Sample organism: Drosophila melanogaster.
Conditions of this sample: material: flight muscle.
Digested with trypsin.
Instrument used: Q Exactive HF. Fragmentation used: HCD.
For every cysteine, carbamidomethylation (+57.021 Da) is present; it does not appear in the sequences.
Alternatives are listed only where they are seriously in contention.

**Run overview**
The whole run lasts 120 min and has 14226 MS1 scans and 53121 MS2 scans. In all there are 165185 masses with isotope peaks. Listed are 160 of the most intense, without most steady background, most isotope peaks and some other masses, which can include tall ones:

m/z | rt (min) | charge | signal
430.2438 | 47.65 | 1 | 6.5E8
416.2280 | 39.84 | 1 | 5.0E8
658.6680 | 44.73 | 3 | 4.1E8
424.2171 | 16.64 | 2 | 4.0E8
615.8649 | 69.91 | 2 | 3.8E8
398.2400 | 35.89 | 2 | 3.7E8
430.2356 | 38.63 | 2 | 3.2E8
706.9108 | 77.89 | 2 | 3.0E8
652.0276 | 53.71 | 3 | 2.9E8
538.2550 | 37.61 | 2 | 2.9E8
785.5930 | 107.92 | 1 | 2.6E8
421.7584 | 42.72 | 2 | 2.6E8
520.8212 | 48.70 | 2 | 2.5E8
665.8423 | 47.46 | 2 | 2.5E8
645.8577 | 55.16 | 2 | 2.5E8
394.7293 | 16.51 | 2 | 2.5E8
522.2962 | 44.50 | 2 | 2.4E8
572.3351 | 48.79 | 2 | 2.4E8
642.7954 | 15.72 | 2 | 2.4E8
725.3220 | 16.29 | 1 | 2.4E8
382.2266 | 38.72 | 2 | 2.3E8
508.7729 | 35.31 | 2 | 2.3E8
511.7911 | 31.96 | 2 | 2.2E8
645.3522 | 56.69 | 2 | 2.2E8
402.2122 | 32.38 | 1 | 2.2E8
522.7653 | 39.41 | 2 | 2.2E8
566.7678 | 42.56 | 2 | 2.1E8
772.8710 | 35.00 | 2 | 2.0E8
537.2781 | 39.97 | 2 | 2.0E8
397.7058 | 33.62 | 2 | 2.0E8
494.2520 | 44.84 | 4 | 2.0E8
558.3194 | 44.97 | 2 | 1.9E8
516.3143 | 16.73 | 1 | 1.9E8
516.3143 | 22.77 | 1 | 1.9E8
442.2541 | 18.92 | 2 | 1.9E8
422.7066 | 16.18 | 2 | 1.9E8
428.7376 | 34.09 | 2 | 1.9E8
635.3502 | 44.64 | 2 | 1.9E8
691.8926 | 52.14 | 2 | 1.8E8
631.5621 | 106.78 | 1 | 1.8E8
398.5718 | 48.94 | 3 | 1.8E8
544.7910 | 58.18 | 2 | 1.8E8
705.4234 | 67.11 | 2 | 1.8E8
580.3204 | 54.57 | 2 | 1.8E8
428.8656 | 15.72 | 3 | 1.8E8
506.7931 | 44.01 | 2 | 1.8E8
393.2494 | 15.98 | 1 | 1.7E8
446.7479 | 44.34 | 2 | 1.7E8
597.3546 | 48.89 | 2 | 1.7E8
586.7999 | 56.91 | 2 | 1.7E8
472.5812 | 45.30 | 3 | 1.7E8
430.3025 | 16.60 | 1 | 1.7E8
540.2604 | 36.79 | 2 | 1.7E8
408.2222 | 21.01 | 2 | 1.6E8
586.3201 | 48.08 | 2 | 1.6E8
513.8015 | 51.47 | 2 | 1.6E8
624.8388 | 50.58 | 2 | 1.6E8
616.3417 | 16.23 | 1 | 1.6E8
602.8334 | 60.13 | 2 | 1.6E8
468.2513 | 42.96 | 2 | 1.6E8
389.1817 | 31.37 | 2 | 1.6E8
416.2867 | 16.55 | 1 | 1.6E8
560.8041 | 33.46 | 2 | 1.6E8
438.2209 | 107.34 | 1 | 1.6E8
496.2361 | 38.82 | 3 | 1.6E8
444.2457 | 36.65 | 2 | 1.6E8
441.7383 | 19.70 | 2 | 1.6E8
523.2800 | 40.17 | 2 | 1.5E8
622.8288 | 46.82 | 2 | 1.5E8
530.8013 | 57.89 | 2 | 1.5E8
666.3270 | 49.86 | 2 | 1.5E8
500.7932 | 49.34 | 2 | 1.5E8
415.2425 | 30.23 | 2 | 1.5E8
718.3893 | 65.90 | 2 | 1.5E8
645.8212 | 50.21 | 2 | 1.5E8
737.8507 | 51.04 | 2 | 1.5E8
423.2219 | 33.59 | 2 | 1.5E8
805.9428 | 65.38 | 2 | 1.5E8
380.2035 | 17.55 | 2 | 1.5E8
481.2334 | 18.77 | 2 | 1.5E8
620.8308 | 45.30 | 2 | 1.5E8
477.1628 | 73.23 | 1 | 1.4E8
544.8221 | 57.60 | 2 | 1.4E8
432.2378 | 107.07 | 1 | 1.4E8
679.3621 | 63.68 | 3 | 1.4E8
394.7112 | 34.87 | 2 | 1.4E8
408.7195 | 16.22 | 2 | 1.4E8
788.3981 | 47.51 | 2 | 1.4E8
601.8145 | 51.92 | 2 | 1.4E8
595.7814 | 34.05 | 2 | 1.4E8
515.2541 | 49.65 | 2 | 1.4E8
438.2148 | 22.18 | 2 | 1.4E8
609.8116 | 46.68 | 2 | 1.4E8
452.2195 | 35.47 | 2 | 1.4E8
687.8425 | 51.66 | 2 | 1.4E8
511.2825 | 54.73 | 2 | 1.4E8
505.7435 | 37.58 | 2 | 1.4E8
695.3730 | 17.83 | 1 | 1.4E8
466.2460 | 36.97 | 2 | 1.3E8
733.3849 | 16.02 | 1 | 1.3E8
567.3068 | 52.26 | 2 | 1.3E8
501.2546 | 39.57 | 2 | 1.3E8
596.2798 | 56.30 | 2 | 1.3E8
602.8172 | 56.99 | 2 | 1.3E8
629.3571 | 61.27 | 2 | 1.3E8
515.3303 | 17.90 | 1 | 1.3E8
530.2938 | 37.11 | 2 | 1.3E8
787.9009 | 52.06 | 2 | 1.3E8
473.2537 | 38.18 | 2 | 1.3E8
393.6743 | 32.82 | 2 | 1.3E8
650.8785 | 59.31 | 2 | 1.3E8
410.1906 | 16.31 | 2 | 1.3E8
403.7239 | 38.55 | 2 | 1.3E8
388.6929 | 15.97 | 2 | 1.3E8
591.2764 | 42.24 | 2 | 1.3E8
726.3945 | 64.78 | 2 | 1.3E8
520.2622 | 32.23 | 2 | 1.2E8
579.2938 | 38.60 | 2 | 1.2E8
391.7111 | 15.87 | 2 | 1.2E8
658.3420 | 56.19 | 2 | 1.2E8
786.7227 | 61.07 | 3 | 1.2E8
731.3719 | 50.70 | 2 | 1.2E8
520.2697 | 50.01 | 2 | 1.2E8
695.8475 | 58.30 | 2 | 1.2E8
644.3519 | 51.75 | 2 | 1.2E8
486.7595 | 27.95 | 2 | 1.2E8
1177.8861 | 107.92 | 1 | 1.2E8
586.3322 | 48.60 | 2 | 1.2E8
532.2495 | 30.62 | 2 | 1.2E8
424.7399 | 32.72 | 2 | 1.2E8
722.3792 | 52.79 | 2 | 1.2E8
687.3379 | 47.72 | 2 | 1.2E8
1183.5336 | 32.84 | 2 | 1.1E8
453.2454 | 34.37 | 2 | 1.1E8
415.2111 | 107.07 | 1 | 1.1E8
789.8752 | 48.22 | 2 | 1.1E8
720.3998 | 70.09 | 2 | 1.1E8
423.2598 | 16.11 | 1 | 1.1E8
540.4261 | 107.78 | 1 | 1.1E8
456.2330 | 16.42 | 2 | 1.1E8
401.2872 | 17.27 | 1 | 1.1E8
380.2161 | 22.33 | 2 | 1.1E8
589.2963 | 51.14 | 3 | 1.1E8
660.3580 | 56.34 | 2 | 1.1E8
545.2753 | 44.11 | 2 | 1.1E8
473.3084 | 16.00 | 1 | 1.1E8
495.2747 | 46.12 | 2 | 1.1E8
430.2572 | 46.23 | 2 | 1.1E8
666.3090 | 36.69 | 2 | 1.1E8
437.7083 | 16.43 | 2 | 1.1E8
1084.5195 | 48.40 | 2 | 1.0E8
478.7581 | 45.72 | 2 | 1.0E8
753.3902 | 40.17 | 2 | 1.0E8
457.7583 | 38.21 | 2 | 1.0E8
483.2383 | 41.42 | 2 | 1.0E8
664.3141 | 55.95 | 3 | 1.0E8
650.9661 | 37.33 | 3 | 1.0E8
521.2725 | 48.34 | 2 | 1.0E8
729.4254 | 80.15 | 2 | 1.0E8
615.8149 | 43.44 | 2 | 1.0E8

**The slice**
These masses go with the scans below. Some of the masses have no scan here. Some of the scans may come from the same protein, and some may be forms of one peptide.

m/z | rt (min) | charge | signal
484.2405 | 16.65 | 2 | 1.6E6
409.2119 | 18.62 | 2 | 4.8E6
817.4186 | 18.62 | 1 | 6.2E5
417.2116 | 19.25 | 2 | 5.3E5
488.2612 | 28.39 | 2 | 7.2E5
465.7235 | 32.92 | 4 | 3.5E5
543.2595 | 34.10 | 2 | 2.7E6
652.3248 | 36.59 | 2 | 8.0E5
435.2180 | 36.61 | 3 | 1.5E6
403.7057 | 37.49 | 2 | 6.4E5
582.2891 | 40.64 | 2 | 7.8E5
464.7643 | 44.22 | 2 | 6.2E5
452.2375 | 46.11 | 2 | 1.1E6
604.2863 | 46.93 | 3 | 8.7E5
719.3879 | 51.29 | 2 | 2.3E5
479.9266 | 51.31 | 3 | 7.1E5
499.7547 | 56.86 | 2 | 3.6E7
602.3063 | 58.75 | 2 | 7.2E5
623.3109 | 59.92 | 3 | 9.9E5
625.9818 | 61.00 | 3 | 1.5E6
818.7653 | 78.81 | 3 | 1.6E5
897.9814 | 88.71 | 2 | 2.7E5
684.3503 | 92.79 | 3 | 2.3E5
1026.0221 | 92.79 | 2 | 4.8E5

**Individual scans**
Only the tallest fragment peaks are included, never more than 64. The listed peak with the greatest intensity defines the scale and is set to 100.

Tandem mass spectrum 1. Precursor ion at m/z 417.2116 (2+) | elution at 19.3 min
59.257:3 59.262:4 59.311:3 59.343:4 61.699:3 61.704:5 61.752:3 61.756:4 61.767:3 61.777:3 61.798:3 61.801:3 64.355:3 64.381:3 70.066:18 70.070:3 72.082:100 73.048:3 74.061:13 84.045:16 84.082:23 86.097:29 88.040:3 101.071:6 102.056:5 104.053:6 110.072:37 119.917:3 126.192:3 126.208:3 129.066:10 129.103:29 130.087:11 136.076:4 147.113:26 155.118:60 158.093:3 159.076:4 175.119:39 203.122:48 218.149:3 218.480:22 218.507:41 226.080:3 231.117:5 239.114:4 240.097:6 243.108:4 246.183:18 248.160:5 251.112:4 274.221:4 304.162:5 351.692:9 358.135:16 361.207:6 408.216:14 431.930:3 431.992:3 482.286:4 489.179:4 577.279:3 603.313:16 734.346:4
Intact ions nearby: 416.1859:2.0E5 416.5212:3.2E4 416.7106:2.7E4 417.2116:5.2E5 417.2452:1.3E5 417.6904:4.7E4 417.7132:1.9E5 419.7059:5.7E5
Peaks accounted for: imm. V (72.08) | imm. Q-NH3 (84.05) | imm. K-NH3 (84.08) | imm. D (88.04) | imm. Q (101.07) | imm. M (104.05) | y1-H2O+ (129.10) | y1-NH3+ (130.09) | y1+ (147.11) | a2+ (203.12) | b2+ (231.12) | y2+ (246.18) | internal NQD (358.14) | y3+ (361.21) | prec-H2O++ (408.22) | internal MNQD (489.18) | y5+ (603.31) | y6+ (734.35)
Candidate sequences:
1) VMNQDVK [near certain, 98%]
From: Moesin/ezrin/radixin homolog 1 (Moe, P46150)

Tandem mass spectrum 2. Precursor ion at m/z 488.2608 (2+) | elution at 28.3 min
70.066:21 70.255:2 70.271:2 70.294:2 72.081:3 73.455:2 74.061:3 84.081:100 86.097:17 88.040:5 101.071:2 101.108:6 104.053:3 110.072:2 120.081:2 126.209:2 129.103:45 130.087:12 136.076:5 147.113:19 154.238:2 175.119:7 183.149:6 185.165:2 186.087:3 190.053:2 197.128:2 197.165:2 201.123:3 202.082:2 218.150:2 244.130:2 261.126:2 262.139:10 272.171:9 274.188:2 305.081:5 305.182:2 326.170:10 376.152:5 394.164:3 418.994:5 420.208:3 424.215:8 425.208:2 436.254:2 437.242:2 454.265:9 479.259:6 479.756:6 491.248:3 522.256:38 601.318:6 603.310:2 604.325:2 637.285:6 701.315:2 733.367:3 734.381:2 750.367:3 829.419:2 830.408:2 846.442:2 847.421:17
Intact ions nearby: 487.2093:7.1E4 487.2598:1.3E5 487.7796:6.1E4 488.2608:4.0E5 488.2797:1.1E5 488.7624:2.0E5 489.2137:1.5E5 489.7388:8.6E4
Peaks accounted for: imm. P (70.07) | imm. K-NH3 (84.08) | imm. L/I (86.10) | imm. D (88.04) | a1+ (101.11) | y1-H2O+ (129.10) | y1-NH3+ (130.09) | imm. Y (136.08) | y1+ (147.11) | y2-H2O+ (244.13) | internal PY (261.13) | y2+ (262.14) | internal PID (326.17) | internal DPY (376.15) | y7++ (424.22) | y3+ (425.21) | b4-H2O+ (436.25) | b4-NH3+ (437.24) | b4+ (454.27) | prec-H2O++ (479.26) | prec-NH3++ (479.76) | y4+ (522.26) | y5+ (637.29) | internal PIDPYD (701.32) | y6+ (750.37) | b7+ (829.42) | y7-NH3+ (830.41) | y7+ (847.42)
Candidate sequences:
1) KPIDPYDK [near certain, 99%]
From: Uncoordinated 115a, isoform B (Unc-115a, E1JIH3)

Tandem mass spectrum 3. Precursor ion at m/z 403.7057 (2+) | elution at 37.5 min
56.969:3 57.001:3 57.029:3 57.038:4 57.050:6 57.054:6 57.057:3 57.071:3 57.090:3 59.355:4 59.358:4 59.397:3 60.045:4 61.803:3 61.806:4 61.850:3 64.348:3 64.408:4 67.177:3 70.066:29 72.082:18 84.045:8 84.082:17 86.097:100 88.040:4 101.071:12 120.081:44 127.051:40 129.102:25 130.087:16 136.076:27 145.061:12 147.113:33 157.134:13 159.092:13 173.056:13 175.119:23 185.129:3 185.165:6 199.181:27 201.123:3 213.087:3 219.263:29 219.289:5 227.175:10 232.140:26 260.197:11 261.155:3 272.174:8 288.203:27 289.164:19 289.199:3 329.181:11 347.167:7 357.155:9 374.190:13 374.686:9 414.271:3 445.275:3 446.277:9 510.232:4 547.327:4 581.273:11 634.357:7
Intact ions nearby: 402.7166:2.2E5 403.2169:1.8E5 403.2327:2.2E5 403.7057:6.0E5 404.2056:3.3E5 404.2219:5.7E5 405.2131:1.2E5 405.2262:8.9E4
Peaks accounted for: imm. S (60.05) | imm. K-NH3 (84.08) | imm. L/I (86.10) | imm. D (88.04) | y1-H2O+ (129.10) | y1-NH3+ (130.09) | a2+ (145.06) | y1+ (147.11) | imm. W (159.09) | b2+ (173.06) | y2+ (260.20) | y3+ (446.28) | y4+ (547.33) | y5+ (634.36)
Candidate sequences:
1) GDSTWIK [near certain, 99%]
From: Moesin/ezrin/radixin homolog 1 (Moe, P46150)

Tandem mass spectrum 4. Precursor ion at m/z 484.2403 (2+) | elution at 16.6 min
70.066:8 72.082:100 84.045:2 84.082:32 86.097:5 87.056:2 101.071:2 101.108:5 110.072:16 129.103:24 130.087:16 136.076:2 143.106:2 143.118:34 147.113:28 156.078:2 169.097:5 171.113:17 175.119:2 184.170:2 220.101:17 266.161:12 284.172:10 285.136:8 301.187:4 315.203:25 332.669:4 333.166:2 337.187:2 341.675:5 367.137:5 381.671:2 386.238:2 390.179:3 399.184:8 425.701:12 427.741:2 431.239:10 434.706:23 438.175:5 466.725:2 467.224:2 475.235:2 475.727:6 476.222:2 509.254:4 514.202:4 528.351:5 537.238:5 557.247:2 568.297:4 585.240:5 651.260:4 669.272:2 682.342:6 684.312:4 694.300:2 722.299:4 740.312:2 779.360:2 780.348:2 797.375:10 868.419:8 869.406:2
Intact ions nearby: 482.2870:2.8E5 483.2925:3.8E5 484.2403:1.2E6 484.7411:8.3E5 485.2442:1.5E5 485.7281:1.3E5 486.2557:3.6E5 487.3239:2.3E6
Peaks accounted for: imm. V (72.08) | imm. K-NH3 (84.08) | imm. N (87.06) | imm. K (101.11) | imm. H (110.07) | y1-H2O+ (129.10) | y1-NH3+ (130.09) | a2+ (143.12) | y1+ (147.11) | b2+ (171.11) | y2-H2O+ (266.16) | y2+ (284.17) | internal HF (285.14) | y5-NH3++ (333.17) | y5++ (341.68) | internal DNH (367.14) | y6-H2O++ (390.18) | y6++ (399.18) | y7-H2O++ (425.70) | y3+ (431.24) | y7++ (434.71) | internal ADNH (438.18) | prec-H2O++ (475.24) | prec-NH3++ (475.73) | internal DNHF (514.20) | b5+ (537.24) | y4+ (568.30) | y5+ (682.34) | b6+ (684.31) | y6-H2O+ (779.36) | y6-NH3+ (780.35) | y6+ (797.38) | y7+ (868.42)
Candidate sequences:
1) VADNHFHK [near certain, 99%]
From: Uncoordinated 115a, isoform B (Unc-115a, E1JIH3)

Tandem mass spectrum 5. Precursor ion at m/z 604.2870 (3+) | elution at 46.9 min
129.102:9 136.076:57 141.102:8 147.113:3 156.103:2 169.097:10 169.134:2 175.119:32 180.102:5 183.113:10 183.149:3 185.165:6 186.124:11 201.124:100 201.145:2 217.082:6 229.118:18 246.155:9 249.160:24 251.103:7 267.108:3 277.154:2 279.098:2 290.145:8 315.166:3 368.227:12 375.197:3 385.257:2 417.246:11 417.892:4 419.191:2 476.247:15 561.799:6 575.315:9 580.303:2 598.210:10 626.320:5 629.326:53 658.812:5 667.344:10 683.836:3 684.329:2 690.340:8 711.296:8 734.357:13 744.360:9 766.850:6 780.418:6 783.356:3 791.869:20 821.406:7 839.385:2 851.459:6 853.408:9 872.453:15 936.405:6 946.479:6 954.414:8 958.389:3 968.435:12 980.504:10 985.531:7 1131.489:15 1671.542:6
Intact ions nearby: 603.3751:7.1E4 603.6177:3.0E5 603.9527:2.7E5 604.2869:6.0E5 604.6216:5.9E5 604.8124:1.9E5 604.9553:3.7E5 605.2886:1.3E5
Peaks accounted for: y1+ (175.12) | a2+ (201.12) | internal DT (217.08) | b2+ (229.12) | internal EH (267.11) | y2+ (290.15) | y5++ (315.17) | y3+ (419.19) | y9++ (561.80) | y10++ (626.32) | y5+ (629.33) | y11++ (683.84) | y12++ (734.36) | y13-NH3++ (783.36) | y13++ (791.87) | y7+ (872.45) | y8+ (985.53)
Candidate sequences:
1) DLDTDEHIKDPIEDR [near certain, 99%]
From: Moesin/ezrin/radixin homolog 1 (Moe, P46150)

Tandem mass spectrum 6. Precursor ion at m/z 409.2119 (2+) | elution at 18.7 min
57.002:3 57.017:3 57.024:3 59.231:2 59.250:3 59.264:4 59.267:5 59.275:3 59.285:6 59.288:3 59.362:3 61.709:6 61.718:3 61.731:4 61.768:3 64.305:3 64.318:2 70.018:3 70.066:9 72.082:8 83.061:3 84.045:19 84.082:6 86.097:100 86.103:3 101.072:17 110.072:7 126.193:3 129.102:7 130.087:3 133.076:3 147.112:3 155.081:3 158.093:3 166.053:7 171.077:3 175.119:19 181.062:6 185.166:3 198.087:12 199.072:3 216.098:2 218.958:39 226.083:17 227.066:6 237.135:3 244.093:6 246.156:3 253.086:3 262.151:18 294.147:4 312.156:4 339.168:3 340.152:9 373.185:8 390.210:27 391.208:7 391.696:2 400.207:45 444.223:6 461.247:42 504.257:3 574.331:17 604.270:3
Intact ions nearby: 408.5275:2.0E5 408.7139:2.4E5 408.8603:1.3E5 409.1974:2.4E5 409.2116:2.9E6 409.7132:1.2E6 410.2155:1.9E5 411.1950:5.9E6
Peaks accounted for: imm. Q-NH3 (84.05) | imm. L/I (86.10) | a1+ (101.07) | y1-NH3+ (158.09) | y1+ (175.12) | a2+ (216.10) | b2-H2O+ (226.08) | b2-NH3+ (227.07) | b2+ (244.09) | y2+ (262.15) | b3-H2O+ (339.17) | b3-NH3+ (340.15) | y3-NH3+ (373.19) | y3+ (390.21) | prec-H2O++ (400.21) | y4-NH3+ (444.22) | y4+ (461.25) | y5+ (574.33)
Candidate sequences:
1) QDLAQSR [near certain, 99%]
From: Moesin/ezrin/radixin homolog 1 (Moe, P46150)

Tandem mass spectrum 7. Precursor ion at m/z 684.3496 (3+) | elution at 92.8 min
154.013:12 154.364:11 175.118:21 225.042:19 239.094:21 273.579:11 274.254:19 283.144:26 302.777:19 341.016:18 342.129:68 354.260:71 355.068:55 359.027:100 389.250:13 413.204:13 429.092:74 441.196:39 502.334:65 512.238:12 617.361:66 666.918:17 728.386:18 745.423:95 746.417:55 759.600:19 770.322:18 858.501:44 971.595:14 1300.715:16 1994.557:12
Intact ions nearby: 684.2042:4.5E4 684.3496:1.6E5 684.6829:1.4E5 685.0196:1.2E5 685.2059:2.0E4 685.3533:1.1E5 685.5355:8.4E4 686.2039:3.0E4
Peaks accounted for: y1+ (175.12) | a2+ (283.14) | internal PED (342.13) | y3+ (389.25) | internal PEDV (441.20) | y4+ (502.33) | internal PEDVA (512.24) | y5+ (617.36) | y6-NH3+ (728.39) | y6+ (745.42) | y7+ (858.50) | y8+ (971.60) | y11+ (1300.72)
Candidate sequences:
1) FYPEDVAEELIQDITLR [near certain, 99%]
From: Moesin/ezrin/radixin homolog 1 (Moe, P46150)

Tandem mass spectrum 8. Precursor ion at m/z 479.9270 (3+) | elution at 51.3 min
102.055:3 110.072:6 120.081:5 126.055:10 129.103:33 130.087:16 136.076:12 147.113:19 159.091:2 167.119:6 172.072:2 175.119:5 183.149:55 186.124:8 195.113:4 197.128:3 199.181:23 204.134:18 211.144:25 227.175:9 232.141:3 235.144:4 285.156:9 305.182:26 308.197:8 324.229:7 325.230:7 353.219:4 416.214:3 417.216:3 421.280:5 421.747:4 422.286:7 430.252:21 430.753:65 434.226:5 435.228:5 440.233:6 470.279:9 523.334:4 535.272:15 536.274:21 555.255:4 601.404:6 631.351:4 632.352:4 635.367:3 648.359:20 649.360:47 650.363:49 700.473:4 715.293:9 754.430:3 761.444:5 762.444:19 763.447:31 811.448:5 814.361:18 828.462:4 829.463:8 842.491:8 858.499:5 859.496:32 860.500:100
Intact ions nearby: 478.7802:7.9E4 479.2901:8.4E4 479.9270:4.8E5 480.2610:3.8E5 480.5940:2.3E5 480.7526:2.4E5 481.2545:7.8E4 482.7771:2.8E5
Peaks accounted for: imm. H (110.07) | y1+ (175.12) | a2+ (199.18) | b2+ (227.18) | y2+ (232.14) | y4+ (440.23) | y5+ (555.26) | y6+ (715.29) | y7+ (814.36)
Candidate sequences:
1) ILLNGIVCDAHGR [very likely, 90%]
From: valine--tRNA ligase (ValRS-m, Q9VSR7)

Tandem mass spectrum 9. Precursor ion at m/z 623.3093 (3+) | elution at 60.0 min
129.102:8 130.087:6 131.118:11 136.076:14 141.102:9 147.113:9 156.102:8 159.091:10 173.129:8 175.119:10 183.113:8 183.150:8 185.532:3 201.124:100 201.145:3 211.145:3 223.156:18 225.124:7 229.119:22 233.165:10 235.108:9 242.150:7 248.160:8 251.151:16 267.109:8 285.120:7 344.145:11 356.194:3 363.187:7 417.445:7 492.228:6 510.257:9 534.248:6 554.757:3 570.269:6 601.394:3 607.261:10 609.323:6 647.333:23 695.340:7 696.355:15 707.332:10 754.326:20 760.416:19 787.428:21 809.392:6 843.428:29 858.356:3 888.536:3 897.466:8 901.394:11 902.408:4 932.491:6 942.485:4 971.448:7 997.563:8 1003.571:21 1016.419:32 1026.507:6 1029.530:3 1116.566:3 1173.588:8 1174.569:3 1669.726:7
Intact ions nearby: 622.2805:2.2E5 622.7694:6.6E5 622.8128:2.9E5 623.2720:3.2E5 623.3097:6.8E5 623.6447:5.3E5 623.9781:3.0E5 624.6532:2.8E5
Peaks accounted for: y1+ (175.12) | a2+ (223.16) | b2+ (251.15) | y4+ (534.25) | b9++ (554.76) | y5+ (647.33) | b6+ (695.34) | y6+ (760.42) | y13++ (809.39) | y7+ (897.47) | b8+ (971.45) | y8+ (1026.51) | y9+ (1173.59)
Candidate sequences:
1) HLSDIEFEHILQCAR [near certain, 99%]
From: Uncoordinated 115a, isoform B (Unc-115a, E1JIH3)

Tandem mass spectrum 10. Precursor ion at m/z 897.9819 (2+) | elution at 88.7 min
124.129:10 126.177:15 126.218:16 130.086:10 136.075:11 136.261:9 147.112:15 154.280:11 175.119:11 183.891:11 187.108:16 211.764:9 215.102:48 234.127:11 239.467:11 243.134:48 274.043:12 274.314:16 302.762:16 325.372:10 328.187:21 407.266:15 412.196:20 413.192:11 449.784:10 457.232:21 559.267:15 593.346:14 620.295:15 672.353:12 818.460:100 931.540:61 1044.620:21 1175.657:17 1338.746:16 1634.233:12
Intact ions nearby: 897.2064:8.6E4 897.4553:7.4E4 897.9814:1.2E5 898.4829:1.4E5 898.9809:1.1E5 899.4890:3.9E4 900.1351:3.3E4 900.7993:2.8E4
Peaks accounted for: y1-NH3+ (130.09) | imm. Y (136.08) | y1+ (147.11) | a2+ (187.11) | b2+ (215.10) | internal IE (243.13) | b3+ (328.19) | y3+ (407.27) | internal PQW (412.20) | b4+ (457.23) | internal PQWF (559.27) | y4+ (593.35) | b5+ (620.30) | internal PQWFL (672.35) | y6+ (818.46) | y7+ (931.54) | y8+ (1044.62) | y9+ (1175.66) | y10+ (1338.75)
Candidate sequences:
1) DVIEYMILPQWFLK [near certain, 99%]
From: valine--tRNA ligase (ValRS-m, Q9VSR7)

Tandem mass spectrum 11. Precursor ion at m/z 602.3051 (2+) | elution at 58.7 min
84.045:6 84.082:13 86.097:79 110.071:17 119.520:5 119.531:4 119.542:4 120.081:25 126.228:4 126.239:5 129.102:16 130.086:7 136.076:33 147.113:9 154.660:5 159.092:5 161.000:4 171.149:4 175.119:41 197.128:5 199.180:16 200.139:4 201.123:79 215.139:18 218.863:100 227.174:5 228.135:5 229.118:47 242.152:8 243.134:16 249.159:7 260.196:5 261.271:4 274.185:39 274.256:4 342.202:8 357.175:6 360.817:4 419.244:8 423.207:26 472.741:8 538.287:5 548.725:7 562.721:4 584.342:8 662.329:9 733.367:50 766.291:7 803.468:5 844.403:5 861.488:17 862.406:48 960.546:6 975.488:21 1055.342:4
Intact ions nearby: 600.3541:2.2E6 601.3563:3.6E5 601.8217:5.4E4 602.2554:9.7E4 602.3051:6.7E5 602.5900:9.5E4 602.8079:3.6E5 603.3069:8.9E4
Peaks accounted for: imm. E-H2O (84.05) | imm. L/I (86.10) | y1+ (175.12) | internal LL-CO (199.18) | a2+ (201.12) | internal LE-CO (215.14) | internal LL (227.17) | b2+ (229.12) | internal LE (243.13) | b3+ (342.20) | y3+ (419.24) | y5+ (662.33) | y6+ (733.37) | y7-H2O+ (844.40) | y7+ (862.41) | y8+ (975.49)
Candidate sequences:
1) DLLEAQDMIR [near certain, 99%]
From: Moesin/ezrin/radixin homolog 1 (Moe, P46150)

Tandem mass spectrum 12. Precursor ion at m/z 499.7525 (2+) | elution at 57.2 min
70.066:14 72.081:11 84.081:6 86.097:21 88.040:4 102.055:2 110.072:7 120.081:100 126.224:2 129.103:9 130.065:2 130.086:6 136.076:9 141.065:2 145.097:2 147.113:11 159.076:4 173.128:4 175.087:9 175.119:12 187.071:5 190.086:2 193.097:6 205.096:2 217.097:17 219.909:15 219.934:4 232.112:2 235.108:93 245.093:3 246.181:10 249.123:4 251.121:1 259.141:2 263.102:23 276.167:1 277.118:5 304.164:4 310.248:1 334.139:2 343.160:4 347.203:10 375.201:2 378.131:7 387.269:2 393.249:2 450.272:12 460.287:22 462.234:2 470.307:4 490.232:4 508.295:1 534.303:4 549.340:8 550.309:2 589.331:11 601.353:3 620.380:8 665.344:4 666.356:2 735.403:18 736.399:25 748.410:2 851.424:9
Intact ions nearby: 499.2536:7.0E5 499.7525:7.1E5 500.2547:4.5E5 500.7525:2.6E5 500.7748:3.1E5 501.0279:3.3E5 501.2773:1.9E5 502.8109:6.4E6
Peaks accounted for: imm. L/I (86.10) | imm. D (88.04) | imm. E (102.06) | imm. F (120.08) | y1+ (175.12) | a2+ (235.11) | b2-H2O+ (245.09) | internal FE-CO (249.12) | y2-NH3+ (259.14) | b2+ (263.10) | y2+ (276.17) | internal FE (277.12) | y3+ (347.20) | y4+ (460.29) | y5+ (589.33) | y6+ (736.40) | y7+ (851.42)
Candidate sequences:
1) FDFELATR [near certain, 99%]
From: valine--tRNA ligase (ValRS-m, Q9VSR7)
Another precursor seems to contribute: DFDAVGFVK, 2+, precursor 499.25. Ions: y1+ (147.11) | y2+ (246.18) | b3+ (378.13) | y3+ (393.25) | y4+ (450.27) | y5+ (549.34) | y6+ (620.38) | y7+ (735.40)

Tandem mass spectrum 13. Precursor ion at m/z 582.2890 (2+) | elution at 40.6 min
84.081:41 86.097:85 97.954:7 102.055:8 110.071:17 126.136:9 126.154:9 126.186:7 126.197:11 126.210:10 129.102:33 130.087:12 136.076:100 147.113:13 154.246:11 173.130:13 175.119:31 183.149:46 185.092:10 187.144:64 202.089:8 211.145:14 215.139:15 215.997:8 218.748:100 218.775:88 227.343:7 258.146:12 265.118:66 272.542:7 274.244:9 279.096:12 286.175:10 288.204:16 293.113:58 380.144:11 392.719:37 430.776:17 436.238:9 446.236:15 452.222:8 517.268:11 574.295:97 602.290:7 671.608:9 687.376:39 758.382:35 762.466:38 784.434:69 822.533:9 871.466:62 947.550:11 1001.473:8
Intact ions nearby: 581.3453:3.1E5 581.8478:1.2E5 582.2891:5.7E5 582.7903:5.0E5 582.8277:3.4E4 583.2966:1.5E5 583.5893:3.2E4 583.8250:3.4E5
Peaks accounted for: imm. L/I (86.10) | imm. E (102.06) | imm. Y (136.08) | y1+ (175.12) | internal PI-CO (183.15) | internal SP (185.09) | internal PI (211.15) | a2+ (265.12) | b2+ (293.11) | b3+ (380.14) | y8++ (392.72) | y9++ (436.24) | y4+ (446.24) | y5+ (517.27) | y6+ (574.30) | y7+ (687.38) | y8+ (784.43) | y9+ (871.47)
Candidate sequences:
1) YESPIGASPSR [near certain, 99%]
From: Uncoordinated 115a, isoform B (Unc-115a, E1JIH3)

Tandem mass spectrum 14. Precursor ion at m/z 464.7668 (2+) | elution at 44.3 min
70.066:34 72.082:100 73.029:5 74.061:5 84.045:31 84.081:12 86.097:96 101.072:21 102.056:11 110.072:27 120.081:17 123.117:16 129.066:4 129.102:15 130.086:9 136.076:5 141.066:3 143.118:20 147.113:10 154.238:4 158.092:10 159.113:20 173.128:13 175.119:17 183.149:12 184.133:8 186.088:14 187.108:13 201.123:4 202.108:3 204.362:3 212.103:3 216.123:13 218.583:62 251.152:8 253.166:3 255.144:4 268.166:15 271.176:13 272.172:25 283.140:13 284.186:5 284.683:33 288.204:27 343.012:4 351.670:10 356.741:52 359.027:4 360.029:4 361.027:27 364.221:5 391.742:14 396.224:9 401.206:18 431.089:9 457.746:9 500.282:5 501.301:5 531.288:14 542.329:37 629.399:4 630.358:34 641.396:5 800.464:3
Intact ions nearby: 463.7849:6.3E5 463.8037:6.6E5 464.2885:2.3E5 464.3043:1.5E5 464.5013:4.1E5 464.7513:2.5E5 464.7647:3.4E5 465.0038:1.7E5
Peaks accounted for: imm. V (72.08) | imm. Q-NH3 (84.05) | imm. L/I (86.10) | a2+ (101.07) | b2+ (129.07) | a3+ (158.09) | y1+ (175.12) | b3+ (186.09) | y2-NH3+ (271.18) | y2+ (288.20) | y4+ (531.29) | y5+ (630.36) | y7+ (800.46)
Candidate sequences:
1) GAGIVQDLR [near certain, 99%]
From: valine--tRNA ligase (ValRS-m, Q9VSR7)

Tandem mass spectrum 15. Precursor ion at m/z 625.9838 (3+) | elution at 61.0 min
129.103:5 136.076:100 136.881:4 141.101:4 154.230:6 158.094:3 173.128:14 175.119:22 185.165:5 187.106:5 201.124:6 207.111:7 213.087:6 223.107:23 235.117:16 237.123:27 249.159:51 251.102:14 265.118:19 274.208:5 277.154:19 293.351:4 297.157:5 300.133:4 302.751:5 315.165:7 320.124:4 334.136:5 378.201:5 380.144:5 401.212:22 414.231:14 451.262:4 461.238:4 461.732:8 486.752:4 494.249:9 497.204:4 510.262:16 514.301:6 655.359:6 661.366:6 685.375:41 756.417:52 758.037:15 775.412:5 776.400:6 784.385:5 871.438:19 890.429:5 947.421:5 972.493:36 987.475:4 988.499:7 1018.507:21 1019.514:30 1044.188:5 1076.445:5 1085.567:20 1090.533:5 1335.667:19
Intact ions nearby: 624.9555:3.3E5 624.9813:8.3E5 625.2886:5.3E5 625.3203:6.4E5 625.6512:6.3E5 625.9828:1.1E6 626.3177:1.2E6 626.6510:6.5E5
Peaks accounted for: imm. Y (136.08) | y1-NH3+ (158.09) | y1+ (175.12) | internal YS-CO (223.11) | internal PH (235.12) | internal YT-CO (237.12) | a2+ (249.16) | internal YS (251.10) | internal YT (265.12) | b2+ (277.15) | b3+ (378.20) | y3+ (451.26) | y8++ (486.75) | y5+ (685.38) | y6+ (756.42) | y7+ (871.44) | y8+ (972.49) | b8-H2O+ (987.48) | y9+ (1085.57) | y11+ (1335.67)
Candidate sequences:
1) IYTYSYLTDAPHYLR [near certain, 99%]
From: Uncoordinated 115a, isoform B (Unc-115a, E1JIH3)

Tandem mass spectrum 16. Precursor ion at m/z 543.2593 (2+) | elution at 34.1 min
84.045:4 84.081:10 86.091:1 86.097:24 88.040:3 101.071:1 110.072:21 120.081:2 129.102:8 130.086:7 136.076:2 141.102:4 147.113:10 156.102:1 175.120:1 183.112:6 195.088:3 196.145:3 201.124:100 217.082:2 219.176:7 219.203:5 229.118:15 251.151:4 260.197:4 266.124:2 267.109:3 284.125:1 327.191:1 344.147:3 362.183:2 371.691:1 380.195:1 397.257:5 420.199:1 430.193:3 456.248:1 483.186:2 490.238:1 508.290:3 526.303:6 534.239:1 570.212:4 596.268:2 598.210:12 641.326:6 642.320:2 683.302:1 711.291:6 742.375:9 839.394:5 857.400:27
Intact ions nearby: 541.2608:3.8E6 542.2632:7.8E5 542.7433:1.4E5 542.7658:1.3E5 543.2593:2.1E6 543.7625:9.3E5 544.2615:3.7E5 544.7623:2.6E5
Against scan 5, the neutral mass is about 725.34 Da lighter. Shared peaks include that scan's b2+. Shifted by that mass, divided by the ion's charge: scan 5's y7+ to 147.11 (y1+ here), y8+ to 260.20 (y2+ here), y12++ to 371.69 (y6++ here).
Peaks accounted for: imm. E-H2O (84.05) | imm. K-NH3 (84.08) | imm. L/I (86.10) | a1+ (88.04) | imm. H (110.07) | y1-H2O+ (129.10) | y1-NH3+ (130.09) | y1+ (147.11) | a2+ (201.12) | internal DT (217.08) | b2+ (229.12) | internal HI (251.15) | y2+ (260.20) | internal EH (267.11) | b3+ (344.15) | internal EHI-H2O (362.18) | y6++ (371.69) | internal EHI (380.20) | y3+ (397.26) | y7-H2O++ (420.20) | internal TDEH (483.19) | y4-H2O+ (508.29) | y4+ (526.30) | y5+ (641.33) | y6+ (742.38) | y7-H2O+ (839.39) | y7+ (857.40)
Candidate sequences:
1) DLDTDEHIK [near certain, 99%]
From: Moesin/ezrin/radixin homolog 1 (Moe, P46150)

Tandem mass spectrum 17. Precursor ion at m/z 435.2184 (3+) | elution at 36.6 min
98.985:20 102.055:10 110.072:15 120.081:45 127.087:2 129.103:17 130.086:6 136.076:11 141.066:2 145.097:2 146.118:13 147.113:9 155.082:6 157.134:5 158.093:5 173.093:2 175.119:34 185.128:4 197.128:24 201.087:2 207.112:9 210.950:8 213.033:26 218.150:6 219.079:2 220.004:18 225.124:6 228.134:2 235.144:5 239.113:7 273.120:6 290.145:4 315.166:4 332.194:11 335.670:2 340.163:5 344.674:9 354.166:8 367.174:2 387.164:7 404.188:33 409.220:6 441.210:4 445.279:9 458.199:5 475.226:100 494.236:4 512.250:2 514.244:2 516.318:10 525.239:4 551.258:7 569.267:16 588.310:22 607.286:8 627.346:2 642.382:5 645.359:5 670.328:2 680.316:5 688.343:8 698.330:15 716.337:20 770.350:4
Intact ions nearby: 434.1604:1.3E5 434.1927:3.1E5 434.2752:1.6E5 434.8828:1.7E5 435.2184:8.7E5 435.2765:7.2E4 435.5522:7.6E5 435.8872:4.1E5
Peaks accounted for: imm. H (110.07) | imm. F (120.08) | internal TA-CO (145.10) | internal TA-H2O (155.08) | internal LA-CO (157.13) | y1-NH3+ (158.09) | internal TA (173.09) | y1+ (175.12) | internal LA (185.13) | internal TH (239.11) | y2-NH3+ (273.12) | y2+ (290.15) | b3+ (340.16) | internal HTAG (367.17) | y3-NH3+ (387.16) | y3+ (404.19) | b4+ (441.21) | y4-NH3+ (458.20) | y4+ (475.23) | b5-H2O+ (494.24) | b5+ (512.25) | b6-H2O+ (551.26) | b6+ (569.27) | y5+ (588.31) | a7+ (688.34) | b7-H2O+ (698.33) | b7+ (716.34)
Candidate sequences:
1) TTHTAGFLANDR [near certain, 99%]
From: Moesin/ezrin/radixin homolog 1 (Moe, P46150)

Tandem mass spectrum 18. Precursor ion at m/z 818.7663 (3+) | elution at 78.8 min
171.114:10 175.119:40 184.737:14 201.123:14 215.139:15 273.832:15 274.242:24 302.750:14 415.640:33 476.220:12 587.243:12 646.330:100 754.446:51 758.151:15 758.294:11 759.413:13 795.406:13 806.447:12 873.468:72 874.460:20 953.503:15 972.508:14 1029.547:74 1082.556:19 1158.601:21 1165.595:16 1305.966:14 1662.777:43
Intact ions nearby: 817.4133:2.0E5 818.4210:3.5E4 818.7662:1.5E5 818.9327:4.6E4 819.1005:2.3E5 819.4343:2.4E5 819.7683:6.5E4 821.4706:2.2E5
Peaks accounted for: b2+ (171.11) | y1+ (175.12) | internal IS (201.12) | internal TL (215.14) | y3+ (476.22) | y5+ (646.33) | y6+ (759.41) | b8+ (806.45) | y7+ (873.47) | b9+ (953.50) | y8+ (972.51) | y9+ (1029.55) | b10+ (1082.56) | y10+ (1158.60) | b11-H2O+ (1165.60)
Candidate sequences:
1) GLGISLHQFETLEGVNLGLWDR [near certain, 99%]
From: valine--tRNA ligase (ValRS-m, Q9VSR7)

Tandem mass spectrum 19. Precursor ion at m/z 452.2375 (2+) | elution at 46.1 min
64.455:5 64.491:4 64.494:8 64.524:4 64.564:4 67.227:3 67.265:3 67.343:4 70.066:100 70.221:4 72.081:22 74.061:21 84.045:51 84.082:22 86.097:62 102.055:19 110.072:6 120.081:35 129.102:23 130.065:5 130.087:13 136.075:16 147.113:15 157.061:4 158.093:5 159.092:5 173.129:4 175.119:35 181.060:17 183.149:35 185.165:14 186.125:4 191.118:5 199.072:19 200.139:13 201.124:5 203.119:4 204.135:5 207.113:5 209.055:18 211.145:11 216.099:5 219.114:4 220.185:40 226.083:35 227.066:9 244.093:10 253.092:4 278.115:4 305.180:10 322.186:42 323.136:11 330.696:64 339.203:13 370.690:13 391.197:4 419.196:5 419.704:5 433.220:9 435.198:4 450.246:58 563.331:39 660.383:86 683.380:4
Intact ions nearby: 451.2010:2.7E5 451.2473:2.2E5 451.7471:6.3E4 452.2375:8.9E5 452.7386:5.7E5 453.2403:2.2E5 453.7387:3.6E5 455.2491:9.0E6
Peaks accounted for: imm. P (70.07) | imm. E-H2O (84.05) | imm. L/I (86.10) | a1+ (102.06) | imm. F (120.08) | y1-NH3+ (158.09) | y1+ (175.12) | internal PL-CO (183.15) | internal PL (211.15) | a2+ (216.10) | b2-H2O+ (226.08) | b2-NH3+ (227.07) | b2+ (244.09) | y2+ (322.19) | b3-H2O+ (323.14) | y5++ (330.70) | internal PLQ (339.20) | y3-NH3+ (433.22) | y3+ (450.25) | y4+ (563.33) | y5+ (660.38)
Candidate sequences:
1) ENPLQFR [near certain, 99%]
From: Moesin/ezrin/radixin homolog 1 (Moe, P46150)

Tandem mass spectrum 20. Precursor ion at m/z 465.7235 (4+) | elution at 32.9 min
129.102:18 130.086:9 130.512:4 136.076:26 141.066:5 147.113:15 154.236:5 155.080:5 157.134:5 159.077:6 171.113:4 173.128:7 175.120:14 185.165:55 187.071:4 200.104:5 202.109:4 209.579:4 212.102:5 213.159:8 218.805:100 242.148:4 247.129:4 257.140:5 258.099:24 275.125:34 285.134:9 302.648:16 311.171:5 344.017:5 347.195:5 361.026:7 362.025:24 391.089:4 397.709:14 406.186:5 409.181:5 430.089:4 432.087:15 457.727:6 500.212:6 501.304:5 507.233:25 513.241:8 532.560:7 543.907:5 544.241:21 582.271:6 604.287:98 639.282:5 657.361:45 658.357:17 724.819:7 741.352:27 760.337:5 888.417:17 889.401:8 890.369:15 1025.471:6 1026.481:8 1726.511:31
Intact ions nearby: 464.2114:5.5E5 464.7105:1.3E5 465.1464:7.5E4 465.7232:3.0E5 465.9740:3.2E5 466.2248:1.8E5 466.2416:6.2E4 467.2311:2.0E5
Peaks accounted for: y1+ (175.12) | a2+ (185.17) | b2+ (213.16) | y5++ (302.65) | y3+ (406.19) | y4+ (507.23) | y8++ (513.24) | y5+ (604.29) | y12++ (724.82) | y6+ (741.35) | y13++ (760.34) | y7+ (888.42) | y8+ (1025.47) | y8+ isotope (1026.48)
Candidate sequences:
1) VLQAGDNHHFHPTCAR [near certain, 99%]
From: Uncoordinated 115a, isoform B (Unc-115a, E1JIH3)

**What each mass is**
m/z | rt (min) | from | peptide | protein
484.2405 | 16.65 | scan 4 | VADNHFHK | Unc-115a
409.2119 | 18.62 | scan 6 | QDLAQSR | Moe
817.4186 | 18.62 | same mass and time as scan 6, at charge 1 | QDLAQSR | Moe
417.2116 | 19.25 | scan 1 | VMNQDVK | Moe
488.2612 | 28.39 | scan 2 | KPIDPYDK | Unc-115a
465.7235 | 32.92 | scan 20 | VLQAGDNHHFHPTCAR | Unc-115a
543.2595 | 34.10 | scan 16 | DLDTDEHIK | Moe
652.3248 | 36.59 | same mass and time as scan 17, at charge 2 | TTHTAGFLANDR | Moe
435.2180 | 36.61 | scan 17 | TTHTAGFLANDR | Moe
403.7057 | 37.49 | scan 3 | GDSTWIK | Moe
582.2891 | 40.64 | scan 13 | YESPIGASPSR | Unc-115a
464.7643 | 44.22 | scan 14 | GAGIVQDLR | ValRS-m
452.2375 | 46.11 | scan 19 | ENPLQFR | Moe
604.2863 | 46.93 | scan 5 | DLDTDEHIKDPIEDR | Moe
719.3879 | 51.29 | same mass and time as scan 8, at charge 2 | ILLNGIVCDAHGR | ValRS-m
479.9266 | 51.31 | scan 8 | ILLNGIVCDAHGR | ValRS-m
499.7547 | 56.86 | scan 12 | FDFELATR | ValRS-m
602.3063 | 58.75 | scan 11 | DLLEAQDMIR | Moe
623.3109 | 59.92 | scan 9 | HLSDIEFEHILQCAR | Unc-115a
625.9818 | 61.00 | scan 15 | IYTYSYLTDAPHYLR | Unc-115a
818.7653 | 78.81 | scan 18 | GLGISLHQFETLEGVNLGLWDR | ValRS-m
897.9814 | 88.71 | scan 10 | DVIEYMILPQWFLK | ValRS-m
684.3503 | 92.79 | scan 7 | FYPEDVAEELIQDITLR | Moe
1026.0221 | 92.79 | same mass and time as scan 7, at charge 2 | FYPEDVAEELIQDITLR | Moe

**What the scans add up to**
- Scans 1, 3, 5, 6, 7, 11, 16, 17 and 19: 9 peptides of Moesin/ezrin/radixin homolog 1 (Moe, P46150). These scans cover residues 55-61, 66-72, 74-80, 85-101, 141-152, 358-367, 495-509 and 528-534 of its 578 residues.
- Scans 2, 4, 9, 13, 15 and 20: 6 peptides of Uncoordinated 115a, isoform B (Unc-115a, E1JIH3). These scans cover residues 60-67, 281-296, 411-433, 630-640 and 809-823 of its 844 residues.
- Scans 8, 10, 12, 14 and 18: 5 peptides of valine--tRNA ligase (ValRS-m, Q9VSR7). These scans cover residues 162-170, 345-352, 414-427, 582-594 and 703-724 of its 994 residues.